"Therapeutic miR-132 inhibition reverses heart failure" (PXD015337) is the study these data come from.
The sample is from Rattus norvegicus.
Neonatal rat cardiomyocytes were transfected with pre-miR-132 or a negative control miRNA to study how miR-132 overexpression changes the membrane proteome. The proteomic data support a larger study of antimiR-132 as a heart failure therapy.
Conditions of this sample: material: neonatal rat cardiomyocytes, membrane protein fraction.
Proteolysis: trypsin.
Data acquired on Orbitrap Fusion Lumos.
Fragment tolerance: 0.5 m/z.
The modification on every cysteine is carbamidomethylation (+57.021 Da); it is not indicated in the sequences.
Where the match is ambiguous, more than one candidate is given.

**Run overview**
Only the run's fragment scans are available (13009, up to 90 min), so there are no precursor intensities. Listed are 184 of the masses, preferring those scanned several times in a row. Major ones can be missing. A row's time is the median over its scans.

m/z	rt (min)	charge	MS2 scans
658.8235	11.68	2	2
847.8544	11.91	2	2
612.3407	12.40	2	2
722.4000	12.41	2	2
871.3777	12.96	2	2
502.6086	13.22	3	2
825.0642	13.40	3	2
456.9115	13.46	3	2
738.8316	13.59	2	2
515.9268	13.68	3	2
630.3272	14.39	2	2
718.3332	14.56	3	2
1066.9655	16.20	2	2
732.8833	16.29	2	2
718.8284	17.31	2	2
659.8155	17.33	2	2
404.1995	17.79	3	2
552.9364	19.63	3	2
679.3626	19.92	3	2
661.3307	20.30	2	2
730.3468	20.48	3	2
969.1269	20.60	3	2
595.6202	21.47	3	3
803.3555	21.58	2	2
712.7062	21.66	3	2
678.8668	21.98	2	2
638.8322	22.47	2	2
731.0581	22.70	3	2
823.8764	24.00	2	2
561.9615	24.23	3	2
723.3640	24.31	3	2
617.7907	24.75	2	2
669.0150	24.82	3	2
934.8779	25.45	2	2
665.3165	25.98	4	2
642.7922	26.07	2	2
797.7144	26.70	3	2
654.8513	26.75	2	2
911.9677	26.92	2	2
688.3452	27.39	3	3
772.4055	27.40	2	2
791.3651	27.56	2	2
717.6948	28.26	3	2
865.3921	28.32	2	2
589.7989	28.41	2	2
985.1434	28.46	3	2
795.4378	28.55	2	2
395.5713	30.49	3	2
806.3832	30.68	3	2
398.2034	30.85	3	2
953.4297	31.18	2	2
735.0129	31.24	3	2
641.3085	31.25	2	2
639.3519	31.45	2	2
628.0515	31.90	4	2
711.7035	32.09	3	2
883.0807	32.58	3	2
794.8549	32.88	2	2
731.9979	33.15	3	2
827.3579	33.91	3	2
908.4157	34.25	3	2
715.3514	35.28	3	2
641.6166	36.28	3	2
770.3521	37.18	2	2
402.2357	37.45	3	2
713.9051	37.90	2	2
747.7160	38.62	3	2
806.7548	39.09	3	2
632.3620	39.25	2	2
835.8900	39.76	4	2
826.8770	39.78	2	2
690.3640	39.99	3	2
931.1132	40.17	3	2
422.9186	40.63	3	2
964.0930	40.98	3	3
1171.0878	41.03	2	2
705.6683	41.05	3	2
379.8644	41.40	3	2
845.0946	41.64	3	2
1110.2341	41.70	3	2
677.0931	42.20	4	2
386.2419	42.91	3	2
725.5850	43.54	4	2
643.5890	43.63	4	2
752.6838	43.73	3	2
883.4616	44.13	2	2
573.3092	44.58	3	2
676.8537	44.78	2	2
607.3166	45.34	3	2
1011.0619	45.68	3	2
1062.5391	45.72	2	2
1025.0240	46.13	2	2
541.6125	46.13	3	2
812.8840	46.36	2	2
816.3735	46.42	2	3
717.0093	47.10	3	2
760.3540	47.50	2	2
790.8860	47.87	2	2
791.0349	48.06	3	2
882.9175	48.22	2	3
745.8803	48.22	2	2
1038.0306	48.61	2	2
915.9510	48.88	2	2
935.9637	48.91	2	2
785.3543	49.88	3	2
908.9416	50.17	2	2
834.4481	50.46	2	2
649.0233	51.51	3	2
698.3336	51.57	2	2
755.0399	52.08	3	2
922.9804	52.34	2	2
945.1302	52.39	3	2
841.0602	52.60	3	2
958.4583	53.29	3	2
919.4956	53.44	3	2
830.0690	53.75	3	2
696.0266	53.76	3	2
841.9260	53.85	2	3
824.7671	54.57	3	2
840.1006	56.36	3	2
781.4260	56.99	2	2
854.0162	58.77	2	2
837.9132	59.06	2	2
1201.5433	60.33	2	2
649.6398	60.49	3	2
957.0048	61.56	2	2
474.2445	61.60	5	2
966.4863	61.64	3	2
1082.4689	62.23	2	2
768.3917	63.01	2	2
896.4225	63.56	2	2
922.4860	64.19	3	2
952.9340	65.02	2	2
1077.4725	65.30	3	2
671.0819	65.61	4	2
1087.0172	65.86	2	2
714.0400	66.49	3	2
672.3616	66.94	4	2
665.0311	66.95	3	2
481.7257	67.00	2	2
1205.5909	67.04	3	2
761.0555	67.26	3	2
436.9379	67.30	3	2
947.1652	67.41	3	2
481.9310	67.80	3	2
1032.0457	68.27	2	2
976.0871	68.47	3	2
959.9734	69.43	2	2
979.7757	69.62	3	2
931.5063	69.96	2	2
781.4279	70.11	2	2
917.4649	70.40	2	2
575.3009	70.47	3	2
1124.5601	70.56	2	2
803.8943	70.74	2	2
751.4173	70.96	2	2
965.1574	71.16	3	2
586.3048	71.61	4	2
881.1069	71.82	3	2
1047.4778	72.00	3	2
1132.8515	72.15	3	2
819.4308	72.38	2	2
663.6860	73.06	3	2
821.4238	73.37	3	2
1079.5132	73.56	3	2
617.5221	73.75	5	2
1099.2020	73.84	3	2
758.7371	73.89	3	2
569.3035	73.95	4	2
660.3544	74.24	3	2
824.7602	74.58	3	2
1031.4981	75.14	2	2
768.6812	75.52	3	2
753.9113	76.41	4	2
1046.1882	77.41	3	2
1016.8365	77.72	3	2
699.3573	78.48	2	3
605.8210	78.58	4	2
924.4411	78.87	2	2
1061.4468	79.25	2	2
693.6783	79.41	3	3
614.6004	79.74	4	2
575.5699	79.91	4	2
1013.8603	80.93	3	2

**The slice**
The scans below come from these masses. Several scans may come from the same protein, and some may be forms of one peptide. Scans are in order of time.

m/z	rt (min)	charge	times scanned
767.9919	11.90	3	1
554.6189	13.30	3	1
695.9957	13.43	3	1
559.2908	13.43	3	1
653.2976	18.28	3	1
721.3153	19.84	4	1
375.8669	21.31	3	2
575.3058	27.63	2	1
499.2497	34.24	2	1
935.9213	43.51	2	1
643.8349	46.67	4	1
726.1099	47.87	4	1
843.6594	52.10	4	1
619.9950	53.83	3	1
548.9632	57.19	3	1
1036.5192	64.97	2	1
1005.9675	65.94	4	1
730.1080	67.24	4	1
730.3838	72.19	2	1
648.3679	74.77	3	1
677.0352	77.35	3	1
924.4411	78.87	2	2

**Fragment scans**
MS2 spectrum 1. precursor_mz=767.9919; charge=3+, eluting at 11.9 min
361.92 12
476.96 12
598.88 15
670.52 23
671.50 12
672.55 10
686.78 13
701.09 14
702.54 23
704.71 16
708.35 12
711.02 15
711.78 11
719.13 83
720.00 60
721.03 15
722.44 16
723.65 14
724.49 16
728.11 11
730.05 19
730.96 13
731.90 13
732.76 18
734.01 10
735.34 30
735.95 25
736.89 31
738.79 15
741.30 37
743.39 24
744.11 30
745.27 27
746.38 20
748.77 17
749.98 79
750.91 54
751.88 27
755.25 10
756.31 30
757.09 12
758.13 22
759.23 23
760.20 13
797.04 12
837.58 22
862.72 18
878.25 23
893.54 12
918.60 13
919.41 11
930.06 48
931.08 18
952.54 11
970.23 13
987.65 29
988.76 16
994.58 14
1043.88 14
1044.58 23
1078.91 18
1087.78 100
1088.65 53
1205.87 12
Explained peaks: y5 = 722.44, y5 2+ = 361.92, y6 +D = 837.58, y7 +D = 952.54, y7 2+ = 476.96, y9 2+ +ED = 598.88, y15 2+ = 930.06, y16 2+ +D = 987.65, y17 2+ +L = 1043.88, y18 2+ +S = 1087.78
Sequence: KSLDSDESEDEDDDYQQKR
Assignment confidence: 99%

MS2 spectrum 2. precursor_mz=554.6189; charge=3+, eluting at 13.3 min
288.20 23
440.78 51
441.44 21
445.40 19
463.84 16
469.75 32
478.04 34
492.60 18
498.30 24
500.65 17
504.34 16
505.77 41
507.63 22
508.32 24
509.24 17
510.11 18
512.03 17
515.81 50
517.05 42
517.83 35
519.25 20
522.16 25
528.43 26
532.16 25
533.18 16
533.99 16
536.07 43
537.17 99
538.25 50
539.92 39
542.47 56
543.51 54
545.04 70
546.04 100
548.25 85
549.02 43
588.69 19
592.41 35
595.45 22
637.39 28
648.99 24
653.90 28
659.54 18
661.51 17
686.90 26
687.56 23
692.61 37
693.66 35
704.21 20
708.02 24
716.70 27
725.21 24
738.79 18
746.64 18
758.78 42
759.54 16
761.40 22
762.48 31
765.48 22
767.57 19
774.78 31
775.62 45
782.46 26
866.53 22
Explained peaks: y4 = 508.32, y5 +E = 637.39, y6 +K = 765.48, y7 2+ +D = 440.78, y11 2+ = 653.90, y13 2+ +GK = 746.64, y14 2+ +G = 774.78, b8 = 782.46, b14 2+ = 758.78
Sequence: LGGKLSPEDKETMEK
Assignment confidence: 99%

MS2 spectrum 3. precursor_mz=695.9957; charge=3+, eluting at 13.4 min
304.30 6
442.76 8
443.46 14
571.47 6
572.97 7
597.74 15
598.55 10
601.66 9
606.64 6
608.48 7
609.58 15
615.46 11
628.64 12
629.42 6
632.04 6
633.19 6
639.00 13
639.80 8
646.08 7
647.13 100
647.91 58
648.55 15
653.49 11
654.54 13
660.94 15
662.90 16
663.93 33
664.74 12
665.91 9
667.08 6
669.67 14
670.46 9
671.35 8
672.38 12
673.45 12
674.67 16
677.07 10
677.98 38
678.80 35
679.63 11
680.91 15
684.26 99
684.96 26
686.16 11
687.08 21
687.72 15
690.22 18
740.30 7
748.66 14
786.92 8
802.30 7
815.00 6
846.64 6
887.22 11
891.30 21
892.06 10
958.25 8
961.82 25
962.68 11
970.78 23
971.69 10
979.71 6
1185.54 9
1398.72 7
Explained peaks: y4 = 443.46, y5 +K = 571.47, y8 2+ +VDV = 442.76, y11 2+ +DDD = 615.46, y13 2+ +HE = 748.66, b10 2+ = 601.66, b17 2+ = 970.78, y17-H2O 3+ or b17 3+ = 647.13, parent-H2O 3+ = 690.22
Sequence: EAENFHEDDDVDVKPAKK
Assignment confidence: 90%

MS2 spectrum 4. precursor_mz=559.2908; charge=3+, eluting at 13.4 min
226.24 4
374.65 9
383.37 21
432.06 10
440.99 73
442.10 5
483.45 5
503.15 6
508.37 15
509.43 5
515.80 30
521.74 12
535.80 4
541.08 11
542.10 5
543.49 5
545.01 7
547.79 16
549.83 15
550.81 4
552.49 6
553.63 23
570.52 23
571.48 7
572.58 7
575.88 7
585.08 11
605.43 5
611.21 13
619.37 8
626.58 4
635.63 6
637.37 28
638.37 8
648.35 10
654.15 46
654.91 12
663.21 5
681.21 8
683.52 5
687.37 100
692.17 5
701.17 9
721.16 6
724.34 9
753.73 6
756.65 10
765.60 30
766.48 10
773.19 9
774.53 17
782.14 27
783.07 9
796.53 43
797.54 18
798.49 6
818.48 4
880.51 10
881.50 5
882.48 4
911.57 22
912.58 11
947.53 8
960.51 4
Compared with scan 2, this peptide measures about 14.02 Da heavier. The peaks in common include scan 2's y4, y5, y7 2+ and y11 2+. Shifted by that mass, divided by the ion's charge: that scan's b8 to 796.53, y14 2+ to 782.14.
Explained peaks: y4 = 508.37, y5 +E = 637.37, y6 2+ +K = 383.37, y7 +D = 880.51, y7 2+ = 440.99, y11 2+ = 654.15, y14 2+ +GGK(me) = 782.14, y14 3+ = 521.74, b5 = 483.45, b6 +S = 570.52, b8 +PE = 796.53, b9 +D = 911.57, b11 2+ +KE = 585.08, b12 2+ +T = 635.63, b13 2+ +M = 701.17, y5-H2O = 619.37, b6-H2O = 552.49, b14-H2O 2+ = 756.65, b14 2+ or y6 = 765.60, y4 isotope = 509.43, b6 isotope = 571.48, y5 isotope = 638.37, b8 isotope = 797.54, y7 isotope = 881.50, b9 isotope = 912.58
Sequence: LGGK(me)LSPEDKETMEK
Assignment confidence: 85%
Alternative assignments: other (15%)

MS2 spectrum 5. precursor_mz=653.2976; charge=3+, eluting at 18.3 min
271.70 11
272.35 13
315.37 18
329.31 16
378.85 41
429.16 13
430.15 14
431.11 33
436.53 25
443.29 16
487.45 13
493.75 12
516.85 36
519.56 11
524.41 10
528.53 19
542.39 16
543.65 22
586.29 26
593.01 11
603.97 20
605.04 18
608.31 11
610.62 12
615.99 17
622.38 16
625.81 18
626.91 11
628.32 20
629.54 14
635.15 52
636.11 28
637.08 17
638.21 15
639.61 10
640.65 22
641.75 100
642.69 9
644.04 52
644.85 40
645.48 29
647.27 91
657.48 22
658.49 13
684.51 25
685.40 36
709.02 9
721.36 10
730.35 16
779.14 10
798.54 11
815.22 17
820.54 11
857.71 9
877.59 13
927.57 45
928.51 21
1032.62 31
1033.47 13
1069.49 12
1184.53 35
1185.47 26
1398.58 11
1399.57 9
Compared with scan 3, the neutral mass is about 128.09 Da lighter. Moved by the same mass, divided by the ion's charge: scan 3's y4 to 315.37 (y3 here), y5 to 443.29 (y4 here), y8 2+ to 378.85 (y7 2+ here), y13 2+ to 684.51 (y12 2+ here).
Explained peaks: y3 +PAK = 315.37, y4 +K = 443.29, y5 +V = 542.39, y5 2+ = 271.70, y6 +D = 657.48, y6 2+ = 329.31, y7 2+ +V = 378.85, y8 2+ +D = 436.53, y9 2+ +D = 493.75, y11 2+ +ED = 615.99, y12 2+ +H = 684.51, y14 2+ +NF = 815.22, y16 3+ +AE = 610.62, b7 2+ = 429.16, b12 2+ = 709.02, y5-H2O = 524.41, parent-H2O 3+ = 647.27
Sequence: EAENFHEDDDVDVKPAK
Assignment confidence: 99%

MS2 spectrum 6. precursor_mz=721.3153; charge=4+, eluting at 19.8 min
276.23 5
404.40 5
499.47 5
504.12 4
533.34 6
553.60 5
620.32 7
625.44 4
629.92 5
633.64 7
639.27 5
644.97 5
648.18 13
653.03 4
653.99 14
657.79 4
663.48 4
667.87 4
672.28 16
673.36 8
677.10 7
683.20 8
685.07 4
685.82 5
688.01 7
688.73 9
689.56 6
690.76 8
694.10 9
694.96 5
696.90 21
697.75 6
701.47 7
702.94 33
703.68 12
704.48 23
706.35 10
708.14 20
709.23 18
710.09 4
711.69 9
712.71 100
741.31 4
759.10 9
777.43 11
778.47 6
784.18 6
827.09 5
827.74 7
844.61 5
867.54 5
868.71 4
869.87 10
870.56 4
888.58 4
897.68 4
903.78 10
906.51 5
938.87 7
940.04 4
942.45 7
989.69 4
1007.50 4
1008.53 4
Explained peaks: y2 +TR = 276.23, y4 +EQ = 533.34, y6 +DE = 777.43, y7 +E = 906.51, y8 +T = 1007.50, b13 2+ = 759.10, b19 3+ = 702.94, b23 3+ = 869.87, y6 isotope = 778.47
Sequence: KREDDEEEEGSIVNGSTTEDEEQTR
Assignment confidence: 99%

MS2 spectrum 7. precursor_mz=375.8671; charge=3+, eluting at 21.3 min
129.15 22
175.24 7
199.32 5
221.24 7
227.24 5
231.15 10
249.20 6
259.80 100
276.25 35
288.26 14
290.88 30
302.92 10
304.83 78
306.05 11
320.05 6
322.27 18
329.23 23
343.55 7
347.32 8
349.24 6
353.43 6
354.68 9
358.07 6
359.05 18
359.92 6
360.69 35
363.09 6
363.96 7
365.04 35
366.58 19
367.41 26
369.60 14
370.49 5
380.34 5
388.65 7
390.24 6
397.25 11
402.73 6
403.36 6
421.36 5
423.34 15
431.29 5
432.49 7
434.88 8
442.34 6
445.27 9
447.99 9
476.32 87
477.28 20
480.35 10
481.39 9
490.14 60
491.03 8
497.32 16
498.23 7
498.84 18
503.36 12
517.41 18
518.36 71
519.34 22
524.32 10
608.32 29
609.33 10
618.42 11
Explained peaks: y1 +R = 175.24, y2 +F = 322.27, y3 +V = 421.36, y4 +P = 518.36, y4 2+ = 259.80, b3 +KMY = 423.34, b4 +G = 480.35, b5 +Q = 608.32, b5 2+ = 304.83, b7 2+ +PV = 402.73, b8 2+ +F = 476.32, y4 isotope = 519.34, b5 isotope = 609.33
Sequence: KMYGQPVFR
Assignment confidence: 99%

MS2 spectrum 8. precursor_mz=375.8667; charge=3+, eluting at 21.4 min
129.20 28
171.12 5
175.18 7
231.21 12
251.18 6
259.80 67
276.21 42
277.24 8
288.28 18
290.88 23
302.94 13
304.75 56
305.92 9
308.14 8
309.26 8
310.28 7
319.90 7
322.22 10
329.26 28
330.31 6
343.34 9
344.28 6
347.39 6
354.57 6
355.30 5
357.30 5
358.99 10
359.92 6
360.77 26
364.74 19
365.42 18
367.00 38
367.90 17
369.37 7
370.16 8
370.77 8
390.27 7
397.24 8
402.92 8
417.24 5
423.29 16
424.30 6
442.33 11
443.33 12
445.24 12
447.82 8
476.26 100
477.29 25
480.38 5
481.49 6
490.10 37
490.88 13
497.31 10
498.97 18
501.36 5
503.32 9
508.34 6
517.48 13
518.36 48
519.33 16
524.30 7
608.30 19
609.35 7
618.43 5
The same precursor as scan 7 and at about the same time. The peaks in common include scan 7's b5, b5 2+, b7 2+, b8 2+, y1, y2, y4 and y4 2+.
Explained peaks: y1 +R = 175.18, y2 +F = 322.22, y4 +PV = 518.36, y4 2+ = 259.80, b3 +KMY = 423.29, b4 +G = 480.38, b5 +Q = 608.30, b5 2+ = 304.75, b7 2+ +PV = 402.92, b8 2+ +F = 476.26, parent-H2O 3+ = 370.16, b3 isotope = 424.30, y4 isotope = 519.33, b5 isotope = 609.35
Sequence: KMYGQPVFR
Assignment confidence: 95%

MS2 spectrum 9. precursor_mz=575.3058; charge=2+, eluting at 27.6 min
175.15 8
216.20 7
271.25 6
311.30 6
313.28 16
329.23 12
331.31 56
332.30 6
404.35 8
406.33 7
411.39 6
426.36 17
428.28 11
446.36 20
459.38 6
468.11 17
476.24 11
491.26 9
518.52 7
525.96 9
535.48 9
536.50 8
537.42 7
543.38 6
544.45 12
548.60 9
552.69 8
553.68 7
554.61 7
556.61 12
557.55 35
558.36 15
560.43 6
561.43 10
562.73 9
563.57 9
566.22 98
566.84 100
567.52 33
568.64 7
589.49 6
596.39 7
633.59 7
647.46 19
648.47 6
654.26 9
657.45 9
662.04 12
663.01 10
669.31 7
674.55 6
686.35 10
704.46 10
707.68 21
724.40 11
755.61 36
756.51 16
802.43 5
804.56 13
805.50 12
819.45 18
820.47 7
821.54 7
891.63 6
Explained peaks: y1 +R = 175.15, y2 +R = 331.31, y3 +D = 446.36, y4 +D = 561.43, y5 +L = 674.55, y6 +F = 821.54, y6 2+ = 411.39, y7 2+ +L = 468.11, y8 2+ +T = 518.52, b2 +NT = 216.20, b3 +L = 329.23, b4 +F = 476.24, b5 +L = 589.49, b6 +D = 704.46, b7 +D = 819.45, y2-H2O = 313.28, y3-H2O = 428.28, y4-H2O = 543.38, b3-H2O = 311.30, b6-H2O = 686.35, b7-NH3 = 802.43, parent-H2O 2+ = 566.22, b7 isotope = 820.47
Sequence: NTLFLDDRR
Assignment confidence: 99%

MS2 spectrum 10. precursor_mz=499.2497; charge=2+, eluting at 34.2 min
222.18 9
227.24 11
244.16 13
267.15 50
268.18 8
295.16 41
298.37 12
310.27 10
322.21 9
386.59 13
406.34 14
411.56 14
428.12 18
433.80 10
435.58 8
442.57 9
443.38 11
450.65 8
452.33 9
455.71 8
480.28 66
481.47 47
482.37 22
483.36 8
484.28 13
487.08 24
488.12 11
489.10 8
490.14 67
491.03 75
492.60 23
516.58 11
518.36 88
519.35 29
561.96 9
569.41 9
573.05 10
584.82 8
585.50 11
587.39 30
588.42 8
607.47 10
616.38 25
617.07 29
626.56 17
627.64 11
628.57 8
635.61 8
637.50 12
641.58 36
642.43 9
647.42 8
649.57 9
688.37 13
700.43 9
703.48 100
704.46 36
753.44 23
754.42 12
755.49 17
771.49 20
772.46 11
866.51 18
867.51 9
Compared with scan 8, the neutral mass is about 128.09 Da lighter. Shared peaks include scan 8's y2 and y4. Moved by the same mass: scan 8's b3 to 295.16 (b2 here), b5 to 480.28 (b4 here).
Explained peaks: y2 +FR = 322.21, y4 +PV = 518.36, y6 +GQ = 703.48, y7 +Y = 866.51, y7 2+ = 433.80, b2 +MY = 295.16, b4 +GQ = 480.28, a2 = 267.15, parent-H2O 2+ = 490.14, y4 isotope = 519.35, y6 isotope = 704.46, y7 isotope = 867.51
Sequence: MYGQPVFR
Assignment confidence: 95%

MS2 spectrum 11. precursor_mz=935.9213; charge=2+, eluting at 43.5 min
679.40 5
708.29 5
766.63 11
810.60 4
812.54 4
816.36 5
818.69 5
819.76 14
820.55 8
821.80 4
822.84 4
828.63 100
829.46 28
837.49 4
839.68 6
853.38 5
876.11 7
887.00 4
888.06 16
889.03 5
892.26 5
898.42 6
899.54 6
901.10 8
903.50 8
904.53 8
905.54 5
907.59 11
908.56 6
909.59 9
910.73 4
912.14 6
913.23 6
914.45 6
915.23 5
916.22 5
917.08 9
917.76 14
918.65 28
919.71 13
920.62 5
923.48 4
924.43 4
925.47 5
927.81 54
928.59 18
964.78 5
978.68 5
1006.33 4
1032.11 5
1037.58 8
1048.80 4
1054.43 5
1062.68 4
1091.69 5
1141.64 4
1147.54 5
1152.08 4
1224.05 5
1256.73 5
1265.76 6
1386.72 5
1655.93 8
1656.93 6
Explained peaks: y6 = 679.40, y8 +IM = 923.48, y9 +M = 1054.43, y10 +S = 1141.64, y12 +MN = 1386.72, y15 +PTA = 1655.93, y15 2+ = 828.63, parent-NH3 2+ = 927.81, y15 isotope = 1656.93
Sequence: SQPTAMNSMIMETSNTK
Assignment confidence: 99%

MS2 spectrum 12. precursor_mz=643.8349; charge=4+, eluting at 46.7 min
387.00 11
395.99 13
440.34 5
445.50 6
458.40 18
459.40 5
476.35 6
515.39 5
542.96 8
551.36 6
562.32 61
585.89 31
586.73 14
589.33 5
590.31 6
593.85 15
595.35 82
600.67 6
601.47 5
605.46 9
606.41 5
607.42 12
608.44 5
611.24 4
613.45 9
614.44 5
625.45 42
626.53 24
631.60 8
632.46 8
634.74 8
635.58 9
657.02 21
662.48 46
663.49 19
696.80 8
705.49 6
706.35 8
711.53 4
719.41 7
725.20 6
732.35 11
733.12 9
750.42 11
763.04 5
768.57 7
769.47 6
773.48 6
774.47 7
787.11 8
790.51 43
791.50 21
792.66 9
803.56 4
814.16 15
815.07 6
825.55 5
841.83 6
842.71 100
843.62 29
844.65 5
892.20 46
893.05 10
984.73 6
Explained peaks: y4 = 458.40, y5 +F = 605.46, y6 +G = 662.48, y7 +Q = 790.51, y7 2+ = 395.99, b16 2+ = 814.16, b17 2+ +G = 842.71, b17 3+ = 562.32, b18 2+ +V = 892.20, b18 3+ = 595.35, b20 2+ +QG = 984.73, b20 3+ = 657.02, y4-H2O = 440.34, y7-NH3 = 773.48, y4 isotope = 459.40, y5 isotope = 606.41, y6 isotope = 663.49, y7 isotope = 791.50
Sequence: VGAVN(deam)ADKHQSLGGQYGVQGFPTIK
Assignment confidence: 90%

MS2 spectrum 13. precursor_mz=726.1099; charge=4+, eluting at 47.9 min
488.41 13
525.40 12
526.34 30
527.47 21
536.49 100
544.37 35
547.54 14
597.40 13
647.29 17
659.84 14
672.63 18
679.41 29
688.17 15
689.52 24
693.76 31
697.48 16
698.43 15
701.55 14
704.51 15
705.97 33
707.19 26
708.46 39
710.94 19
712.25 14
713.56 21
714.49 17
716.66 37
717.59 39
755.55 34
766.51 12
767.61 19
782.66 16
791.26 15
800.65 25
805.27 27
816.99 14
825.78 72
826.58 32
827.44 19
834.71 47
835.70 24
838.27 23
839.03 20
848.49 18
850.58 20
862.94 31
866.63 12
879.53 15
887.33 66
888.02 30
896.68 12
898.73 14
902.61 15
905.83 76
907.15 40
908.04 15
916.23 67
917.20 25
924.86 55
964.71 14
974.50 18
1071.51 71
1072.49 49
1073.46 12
Explained peaks: y5 = 597.40, y6 +D = 712.25, y8 +FD = 974.50, y9 +P = 1071.51, y17 2+ = 896.68, b6 = 689.52, b14 2+ = 705.97, b15 2+ +V = 755.55, b16 2+ +A = 791.26, b17 2+ +S = 834.71, b18 2+ +Y = 916.23, b19 2+ +P = 964.71, y9 isotope = 1072.49
Sequence: NKFVLSGNLHGGSVVASYPFDDSPEHK
Assignment confidence: 99%

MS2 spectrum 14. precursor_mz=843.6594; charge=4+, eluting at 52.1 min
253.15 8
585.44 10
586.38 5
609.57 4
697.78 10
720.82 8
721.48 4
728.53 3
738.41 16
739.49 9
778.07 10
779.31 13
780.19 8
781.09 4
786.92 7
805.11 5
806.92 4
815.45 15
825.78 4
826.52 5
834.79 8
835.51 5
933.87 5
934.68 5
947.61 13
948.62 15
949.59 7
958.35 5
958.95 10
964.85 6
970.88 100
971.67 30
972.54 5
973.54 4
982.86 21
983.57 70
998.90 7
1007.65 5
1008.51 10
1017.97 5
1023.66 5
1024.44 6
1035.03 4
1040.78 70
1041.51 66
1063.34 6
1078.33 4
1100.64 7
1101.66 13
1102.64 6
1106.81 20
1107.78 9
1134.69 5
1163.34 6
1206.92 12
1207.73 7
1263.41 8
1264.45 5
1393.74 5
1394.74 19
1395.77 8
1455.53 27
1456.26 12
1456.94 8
Explained peaks: y8 = 1007.65, y15 2+ = 933.87, y18 2+ +SEE = 1106.81, y18 3+ = 738.41, y19 2+ +I = 1163.34, y20 2+ +S = 1206.92, y21 2+ +I = 1263.41, y25 2+ = 1455.53, y25 3+ = 970.88, y26 3+ +I = 1008.51, y27 3+ +P = 1040.78, b2 +DH = 253.15, b15 2+ = 834.79, b19 2+ = 1078.33
Sequence: DHPIPSTVISISEEYDDKQPLTSKEEEER
Assignment confidence: 99%

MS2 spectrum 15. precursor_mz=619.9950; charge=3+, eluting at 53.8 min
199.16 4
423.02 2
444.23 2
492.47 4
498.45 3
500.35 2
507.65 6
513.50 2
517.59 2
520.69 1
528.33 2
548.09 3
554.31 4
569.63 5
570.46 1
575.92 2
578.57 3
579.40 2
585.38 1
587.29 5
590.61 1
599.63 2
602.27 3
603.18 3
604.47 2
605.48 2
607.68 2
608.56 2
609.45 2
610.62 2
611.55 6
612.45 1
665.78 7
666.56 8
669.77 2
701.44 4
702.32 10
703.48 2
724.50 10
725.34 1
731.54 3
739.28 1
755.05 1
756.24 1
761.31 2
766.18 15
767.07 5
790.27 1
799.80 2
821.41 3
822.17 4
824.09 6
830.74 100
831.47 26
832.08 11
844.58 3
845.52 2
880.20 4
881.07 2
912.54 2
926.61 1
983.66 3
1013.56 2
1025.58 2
Explained peaks: y11 2+ = 665.78, y12 2+ +A = 701.44, y13 2+ +E = 766.18, y14 2+ +E = 830.74, y15 2+ +V = 880.20, b2 +VV = 199.16, b5 +EEA = 528.33
Sequence: VVEEAPSIFLDPETRR
Assignment confidence: 90%

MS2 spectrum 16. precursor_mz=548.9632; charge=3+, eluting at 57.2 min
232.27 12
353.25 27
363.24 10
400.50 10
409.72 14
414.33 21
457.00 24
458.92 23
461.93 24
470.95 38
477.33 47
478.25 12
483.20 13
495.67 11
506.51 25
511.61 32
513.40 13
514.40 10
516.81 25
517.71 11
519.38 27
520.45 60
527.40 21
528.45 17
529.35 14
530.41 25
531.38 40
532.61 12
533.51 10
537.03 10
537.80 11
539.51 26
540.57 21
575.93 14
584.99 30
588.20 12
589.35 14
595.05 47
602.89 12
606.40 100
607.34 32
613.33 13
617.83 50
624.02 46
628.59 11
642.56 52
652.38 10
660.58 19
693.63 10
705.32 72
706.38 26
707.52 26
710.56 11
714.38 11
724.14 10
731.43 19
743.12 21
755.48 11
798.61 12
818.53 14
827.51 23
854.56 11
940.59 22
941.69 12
Explained peaks: y2 +GR = 232.27, y3 +M = 363.24, y4 +N = 477.33, y5 +E = 606.40, y6 +V = 705.32, y7 +L = 818.53, b8 = 714.38, b9 +I = 827.51, b9 2+ = 414.33, b10 +L = 940.59, b10 2+ = 470.95, b11 2+ +V = 520.45, b12 2+ +E = 584.99, y5-NH3 = 589.35, b11-H2O 2+ = 511.61, y4 isotope = 478.25, y5 isotope = 607.34, y6 isotope = 706.38, b10 isotope = 941.69
Sequence: GKAGATLDILVENMGR
Assignment confidence: 90%

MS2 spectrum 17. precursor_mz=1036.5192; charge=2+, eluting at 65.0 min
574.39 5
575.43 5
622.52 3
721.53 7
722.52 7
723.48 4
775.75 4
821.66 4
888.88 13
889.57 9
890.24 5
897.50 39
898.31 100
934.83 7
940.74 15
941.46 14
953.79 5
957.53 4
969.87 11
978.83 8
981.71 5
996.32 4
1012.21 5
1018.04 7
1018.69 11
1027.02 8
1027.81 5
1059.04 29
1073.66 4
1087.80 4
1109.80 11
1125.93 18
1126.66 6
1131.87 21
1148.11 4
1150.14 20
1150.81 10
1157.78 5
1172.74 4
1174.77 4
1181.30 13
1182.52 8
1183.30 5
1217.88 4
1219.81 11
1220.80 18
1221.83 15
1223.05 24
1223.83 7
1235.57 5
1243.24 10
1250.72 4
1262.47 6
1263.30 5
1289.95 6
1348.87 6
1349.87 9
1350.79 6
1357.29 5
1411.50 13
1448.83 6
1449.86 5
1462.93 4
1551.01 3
Explained peaks: y10 2+ = 622.52, b16-H2O 2+ = 897.50
Sequence: LEESAVTVMFDKVQFSNK
Assignment confidence: 40%
Alternative assignments: CPVLSTGHTKGCTVEGAAVK (15%); other (45%)
Different peptides fit this precursor.

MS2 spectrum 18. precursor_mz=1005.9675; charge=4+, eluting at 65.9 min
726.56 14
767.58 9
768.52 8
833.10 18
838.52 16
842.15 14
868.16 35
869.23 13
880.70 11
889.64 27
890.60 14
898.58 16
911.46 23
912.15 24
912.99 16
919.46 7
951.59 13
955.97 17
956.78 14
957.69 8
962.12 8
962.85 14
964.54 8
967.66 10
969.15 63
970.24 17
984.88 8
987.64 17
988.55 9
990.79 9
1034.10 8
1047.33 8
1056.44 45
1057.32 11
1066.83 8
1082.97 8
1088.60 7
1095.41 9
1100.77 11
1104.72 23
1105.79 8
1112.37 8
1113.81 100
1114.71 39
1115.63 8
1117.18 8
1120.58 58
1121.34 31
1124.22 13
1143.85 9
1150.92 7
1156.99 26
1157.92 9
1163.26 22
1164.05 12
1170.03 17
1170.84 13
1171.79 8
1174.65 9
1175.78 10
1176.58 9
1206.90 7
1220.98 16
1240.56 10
Explained peaks: y17 2+ = 868.16, y19 2+ +DS = 969.15, y21 2+ +SS = 1056.44, y22 2+ +D = 1113.81, b16 2+ = 898.58, b20 2+ = 1100.77
Sequence: SDFFGPSQEHSAYQTIDSSDSPADPLASLENKGQAAPR
Assignment confidence: 90%

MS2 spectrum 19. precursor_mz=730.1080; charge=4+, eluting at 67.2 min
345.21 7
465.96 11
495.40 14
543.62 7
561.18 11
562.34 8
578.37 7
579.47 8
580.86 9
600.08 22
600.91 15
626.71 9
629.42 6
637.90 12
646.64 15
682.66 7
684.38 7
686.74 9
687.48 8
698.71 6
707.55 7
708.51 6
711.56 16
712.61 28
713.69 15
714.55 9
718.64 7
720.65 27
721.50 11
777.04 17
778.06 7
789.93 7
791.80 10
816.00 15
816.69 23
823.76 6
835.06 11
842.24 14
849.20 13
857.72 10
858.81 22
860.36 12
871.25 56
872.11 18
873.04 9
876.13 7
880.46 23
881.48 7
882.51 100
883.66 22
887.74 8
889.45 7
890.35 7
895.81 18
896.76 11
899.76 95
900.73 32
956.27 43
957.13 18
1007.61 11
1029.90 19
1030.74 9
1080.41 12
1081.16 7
Explained peaks: y16 2+ = 871.25, y17 2+ +G = 899.76, y18 2+ +I = 956.27, y19 2+ +F = 1029.90, y20 2+ +T = 1080.41, y20 3+ = 720.65, y23 3+ +EDV = 835.06, y25 3+ +AA = 882.51, b8 = 860.36, b9 +F = 1007.61, y8-H2O = 889.45, y18 3+ or b12 2+ = 637.90
Sequence: CLAAEDVTFIGPDTHAIQAMGDKIESK
Assignment confidence: 90%

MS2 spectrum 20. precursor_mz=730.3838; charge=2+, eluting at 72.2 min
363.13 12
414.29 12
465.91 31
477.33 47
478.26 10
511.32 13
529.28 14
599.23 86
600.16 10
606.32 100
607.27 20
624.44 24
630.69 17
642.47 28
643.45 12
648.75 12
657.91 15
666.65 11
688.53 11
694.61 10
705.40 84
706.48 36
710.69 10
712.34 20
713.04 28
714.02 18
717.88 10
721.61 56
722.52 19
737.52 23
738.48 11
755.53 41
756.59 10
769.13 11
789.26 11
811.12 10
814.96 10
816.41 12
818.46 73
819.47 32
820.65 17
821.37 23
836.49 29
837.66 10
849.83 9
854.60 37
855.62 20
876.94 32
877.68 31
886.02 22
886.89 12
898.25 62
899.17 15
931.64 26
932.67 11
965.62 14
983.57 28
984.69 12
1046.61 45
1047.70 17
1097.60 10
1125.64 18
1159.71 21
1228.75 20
Against scan 16, the neutral mass is about 185.11 Da lighter. Recurring here: that scan's y3, y4, y5, y6 and y7. Shifted by that mass: scan 16's b8 to 529.28 (b6 here), b9 to 642.47 (b7 here), b10 to 755.53 (b8 here).
Explained peaks: y3 +MGR = 363.13, y4 +N = 477.33, y5 +E = 606.32, y6 +V = 705.40, y7 +L = 818.46, y8 +I = 931.64, y9 +D = 1046.61, y10 +L = 1159.71, y12 2+ +AT = 666.65, b5 = 414.29, b6 +D = 529.28, b7 +I = 642.47, b8 +L = 755.53, b9 +V = 854.60, b10 +E = 983.57, b11 +N = 1097.60, b12 +M = 1228.75, b6-H2O = 511.32, b7-H2O = 624.44, b8-H2O = 737.52, b9-H2O = 836.49, b10-H2O = 965.62, parent-H2O 2+ = 721.61, y4 isotope = 478.26, y5 isotope = 607.27, b7 isotope = 643.45, y6 isotope = 706.48, b8-H2O isotope = 738.48, b8 isotope = 756.59, y7 isotope = 819.47, b9-H2O isotope = 837.66, b9 isotope = 855.62, y8 isotope = 932.67, b10 isotope = 984.69, y9 isotope = 1047.70
Sequence: AGATLDILVENMGR
Assignment confidence: 99%

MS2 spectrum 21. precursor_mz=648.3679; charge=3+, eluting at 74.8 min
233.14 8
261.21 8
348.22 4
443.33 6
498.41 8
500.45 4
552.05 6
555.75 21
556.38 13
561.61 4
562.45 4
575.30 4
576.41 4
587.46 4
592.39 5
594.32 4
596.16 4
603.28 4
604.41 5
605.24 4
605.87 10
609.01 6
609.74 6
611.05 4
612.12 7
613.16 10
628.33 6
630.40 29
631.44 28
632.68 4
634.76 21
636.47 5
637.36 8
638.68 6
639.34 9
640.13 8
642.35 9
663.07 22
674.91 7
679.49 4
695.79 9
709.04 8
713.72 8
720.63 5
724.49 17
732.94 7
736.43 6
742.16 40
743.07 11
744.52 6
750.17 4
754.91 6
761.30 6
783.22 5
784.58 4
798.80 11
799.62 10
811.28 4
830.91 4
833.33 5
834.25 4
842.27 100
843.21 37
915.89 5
Explained peaks: y10 2+ = 613.16, y13 2+ +GNS = 742.16, y14 2+ +I = 798.80, y15 2+ +S = 842.27, b2 +LF = 261.21, b3 +S = 348.22, y4-NH3 = 556.38, a2 = 233.14, parent-H2O 3+ = 642.35
Sequence: LFSIGNSVEGRPLWVLR
Assignment confidence: 99%

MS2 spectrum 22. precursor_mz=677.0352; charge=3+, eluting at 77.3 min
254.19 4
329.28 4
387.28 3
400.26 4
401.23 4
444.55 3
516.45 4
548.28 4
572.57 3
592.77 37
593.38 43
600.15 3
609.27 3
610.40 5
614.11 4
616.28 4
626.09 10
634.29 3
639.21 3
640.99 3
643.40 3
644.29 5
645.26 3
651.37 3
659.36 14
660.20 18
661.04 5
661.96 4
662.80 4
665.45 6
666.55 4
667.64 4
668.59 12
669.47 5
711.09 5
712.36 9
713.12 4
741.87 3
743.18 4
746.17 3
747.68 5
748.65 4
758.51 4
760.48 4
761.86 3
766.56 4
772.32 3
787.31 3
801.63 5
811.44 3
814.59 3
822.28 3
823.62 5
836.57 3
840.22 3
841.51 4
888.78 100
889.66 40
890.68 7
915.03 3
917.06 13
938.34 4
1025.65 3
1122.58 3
Explained peaks: y13 2+ = 840.22, y14 3+ +P = 592.77, y15 2+ +V = 938.34, y15 3+ = 626.09, b3 +GPV = 254.19, b7 = 801.63, y7 or y14 2+ = 888.78
Sequence: GPVPWYTINLDLPPYKR
Assignment confidence: 98%

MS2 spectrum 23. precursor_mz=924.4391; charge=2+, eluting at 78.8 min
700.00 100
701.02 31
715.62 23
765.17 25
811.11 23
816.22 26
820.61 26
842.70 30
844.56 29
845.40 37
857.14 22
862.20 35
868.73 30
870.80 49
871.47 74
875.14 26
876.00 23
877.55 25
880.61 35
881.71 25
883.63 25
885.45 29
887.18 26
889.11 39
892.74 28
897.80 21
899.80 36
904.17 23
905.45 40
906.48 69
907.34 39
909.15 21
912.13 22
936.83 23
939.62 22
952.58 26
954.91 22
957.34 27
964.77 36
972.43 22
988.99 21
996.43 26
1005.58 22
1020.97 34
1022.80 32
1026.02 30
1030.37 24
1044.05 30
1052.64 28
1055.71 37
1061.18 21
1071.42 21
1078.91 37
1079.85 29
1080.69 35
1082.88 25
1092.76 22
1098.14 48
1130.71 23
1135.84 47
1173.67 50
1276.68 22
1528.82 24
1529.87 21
Explained peaks: y11 = 1276.68, b9 = 1055.71, b13 = 1528.82, b13 isotope = 1529.87
Sequence: EVTLENQLQNMEVTEA
Assignment confidence: 60%
Alternative assignments: other (40%)

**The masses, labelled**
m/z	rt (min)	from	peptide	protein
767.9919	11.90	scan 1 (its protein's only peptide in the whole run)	KSLDSDESEDEDDDYQQKR	Pdap1 (rests on one peptide)
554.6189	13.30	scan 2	LGGKLSPEDKETMEK	Hspa5
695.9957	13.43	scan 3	EAENFHEDDDVDVKPAKK	Nexn
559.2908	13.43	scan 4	LGGK(me)LSPEDKETMEK	Hspa5
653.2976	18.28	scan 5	EAENFHEDDDVDVKPAK	Nexn
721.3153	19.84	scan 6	KREDDEEEEGSIVNGSTTEDEEQTR	Nexn
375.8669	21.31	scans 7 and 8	KMYGQPVFR	Slc8a1
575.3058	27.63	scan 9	NTLFLDDRR	Asah1
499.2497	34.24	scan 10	MYGQPVFR	Slc8a1
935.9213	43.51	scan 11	SQPTAMNSMIMETSNTK	Plrg1
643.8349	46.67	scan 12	VGAVN(deam)ADKHQSLGGQYGVQGFPTIK	Pdia6
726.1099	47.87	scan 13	NKFVLSGNLHGGSVVASYPFDDSPEHK	Cpd
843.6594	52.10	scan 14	DHPIPSTVISISEEYDDKQPLTSKEEEER	Slc8a1
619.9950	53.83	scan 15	VVEEAPSIFLDPETRR	Pcca
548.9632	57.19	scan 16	GKAGATLDILVENMGR	Glb1
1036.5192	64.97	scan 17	LEESAVTVMFDKVQFSNK (only a guess)	Mat2b, if the peptide is right
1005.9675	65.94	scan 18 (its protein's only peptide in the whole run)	SDFFGPSQEHSAYQTIDSSDSPADPLASLENKGQAAPR	Agtrap (rests on one peptide)
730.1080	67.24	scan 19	CLAAEDVTFIGPDTHAIQAMGDKIESK	Pcca
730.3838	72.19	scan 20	AGATLDILVENMGR	Glb1
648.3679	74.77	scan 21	LFSIGNSVEGRPLWVLR	Cpd
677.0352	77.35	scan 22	GPVPWYTINLDLPPYKR	Asah1
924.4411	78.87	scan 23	EVTLENQLQNMEVTEA (uncertain)	Sars1, if the peptide is right

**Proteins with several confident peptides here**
- Scans 3, 5 and 6: 3 peptides of Nexilin (Nexn, Q9Z2J4). These scans cover residues 465-482 and 534-558 of its 656 residues.
- Scans 7, 8, 10 and 14: 3 peptides of Sodium/calcium exchanger 1 (Slc8a1, Q01728). These scans cover residues 652-660 and 666-694 of its 971 residues.
- Scans 9 and 22: 2 peptides of Acid ceramidase (Asah1, Q6P7S1). These scans cover residues 44-60 and 325-333 of its 394 residues.
- Scans 13 and 21: 2 peptides of Carboxypeptidase D (Cpd, Q9JHW1). These scans cover residues 87-103 and 248-274 of its 1378 residues.
- Scans 15 and 19: 2 peptides of Propionyl-CoA carboxylase alpha chain, mitochondrial (Pcca, P14882). These scans cover residues 164-190 and 308-323 of its 737 residues.
- Scans 16 and 20: 2 peptides of Beta-galactosidase (Glb1, A6I3N5). These scans cover residues 469-484 of its 647 residues.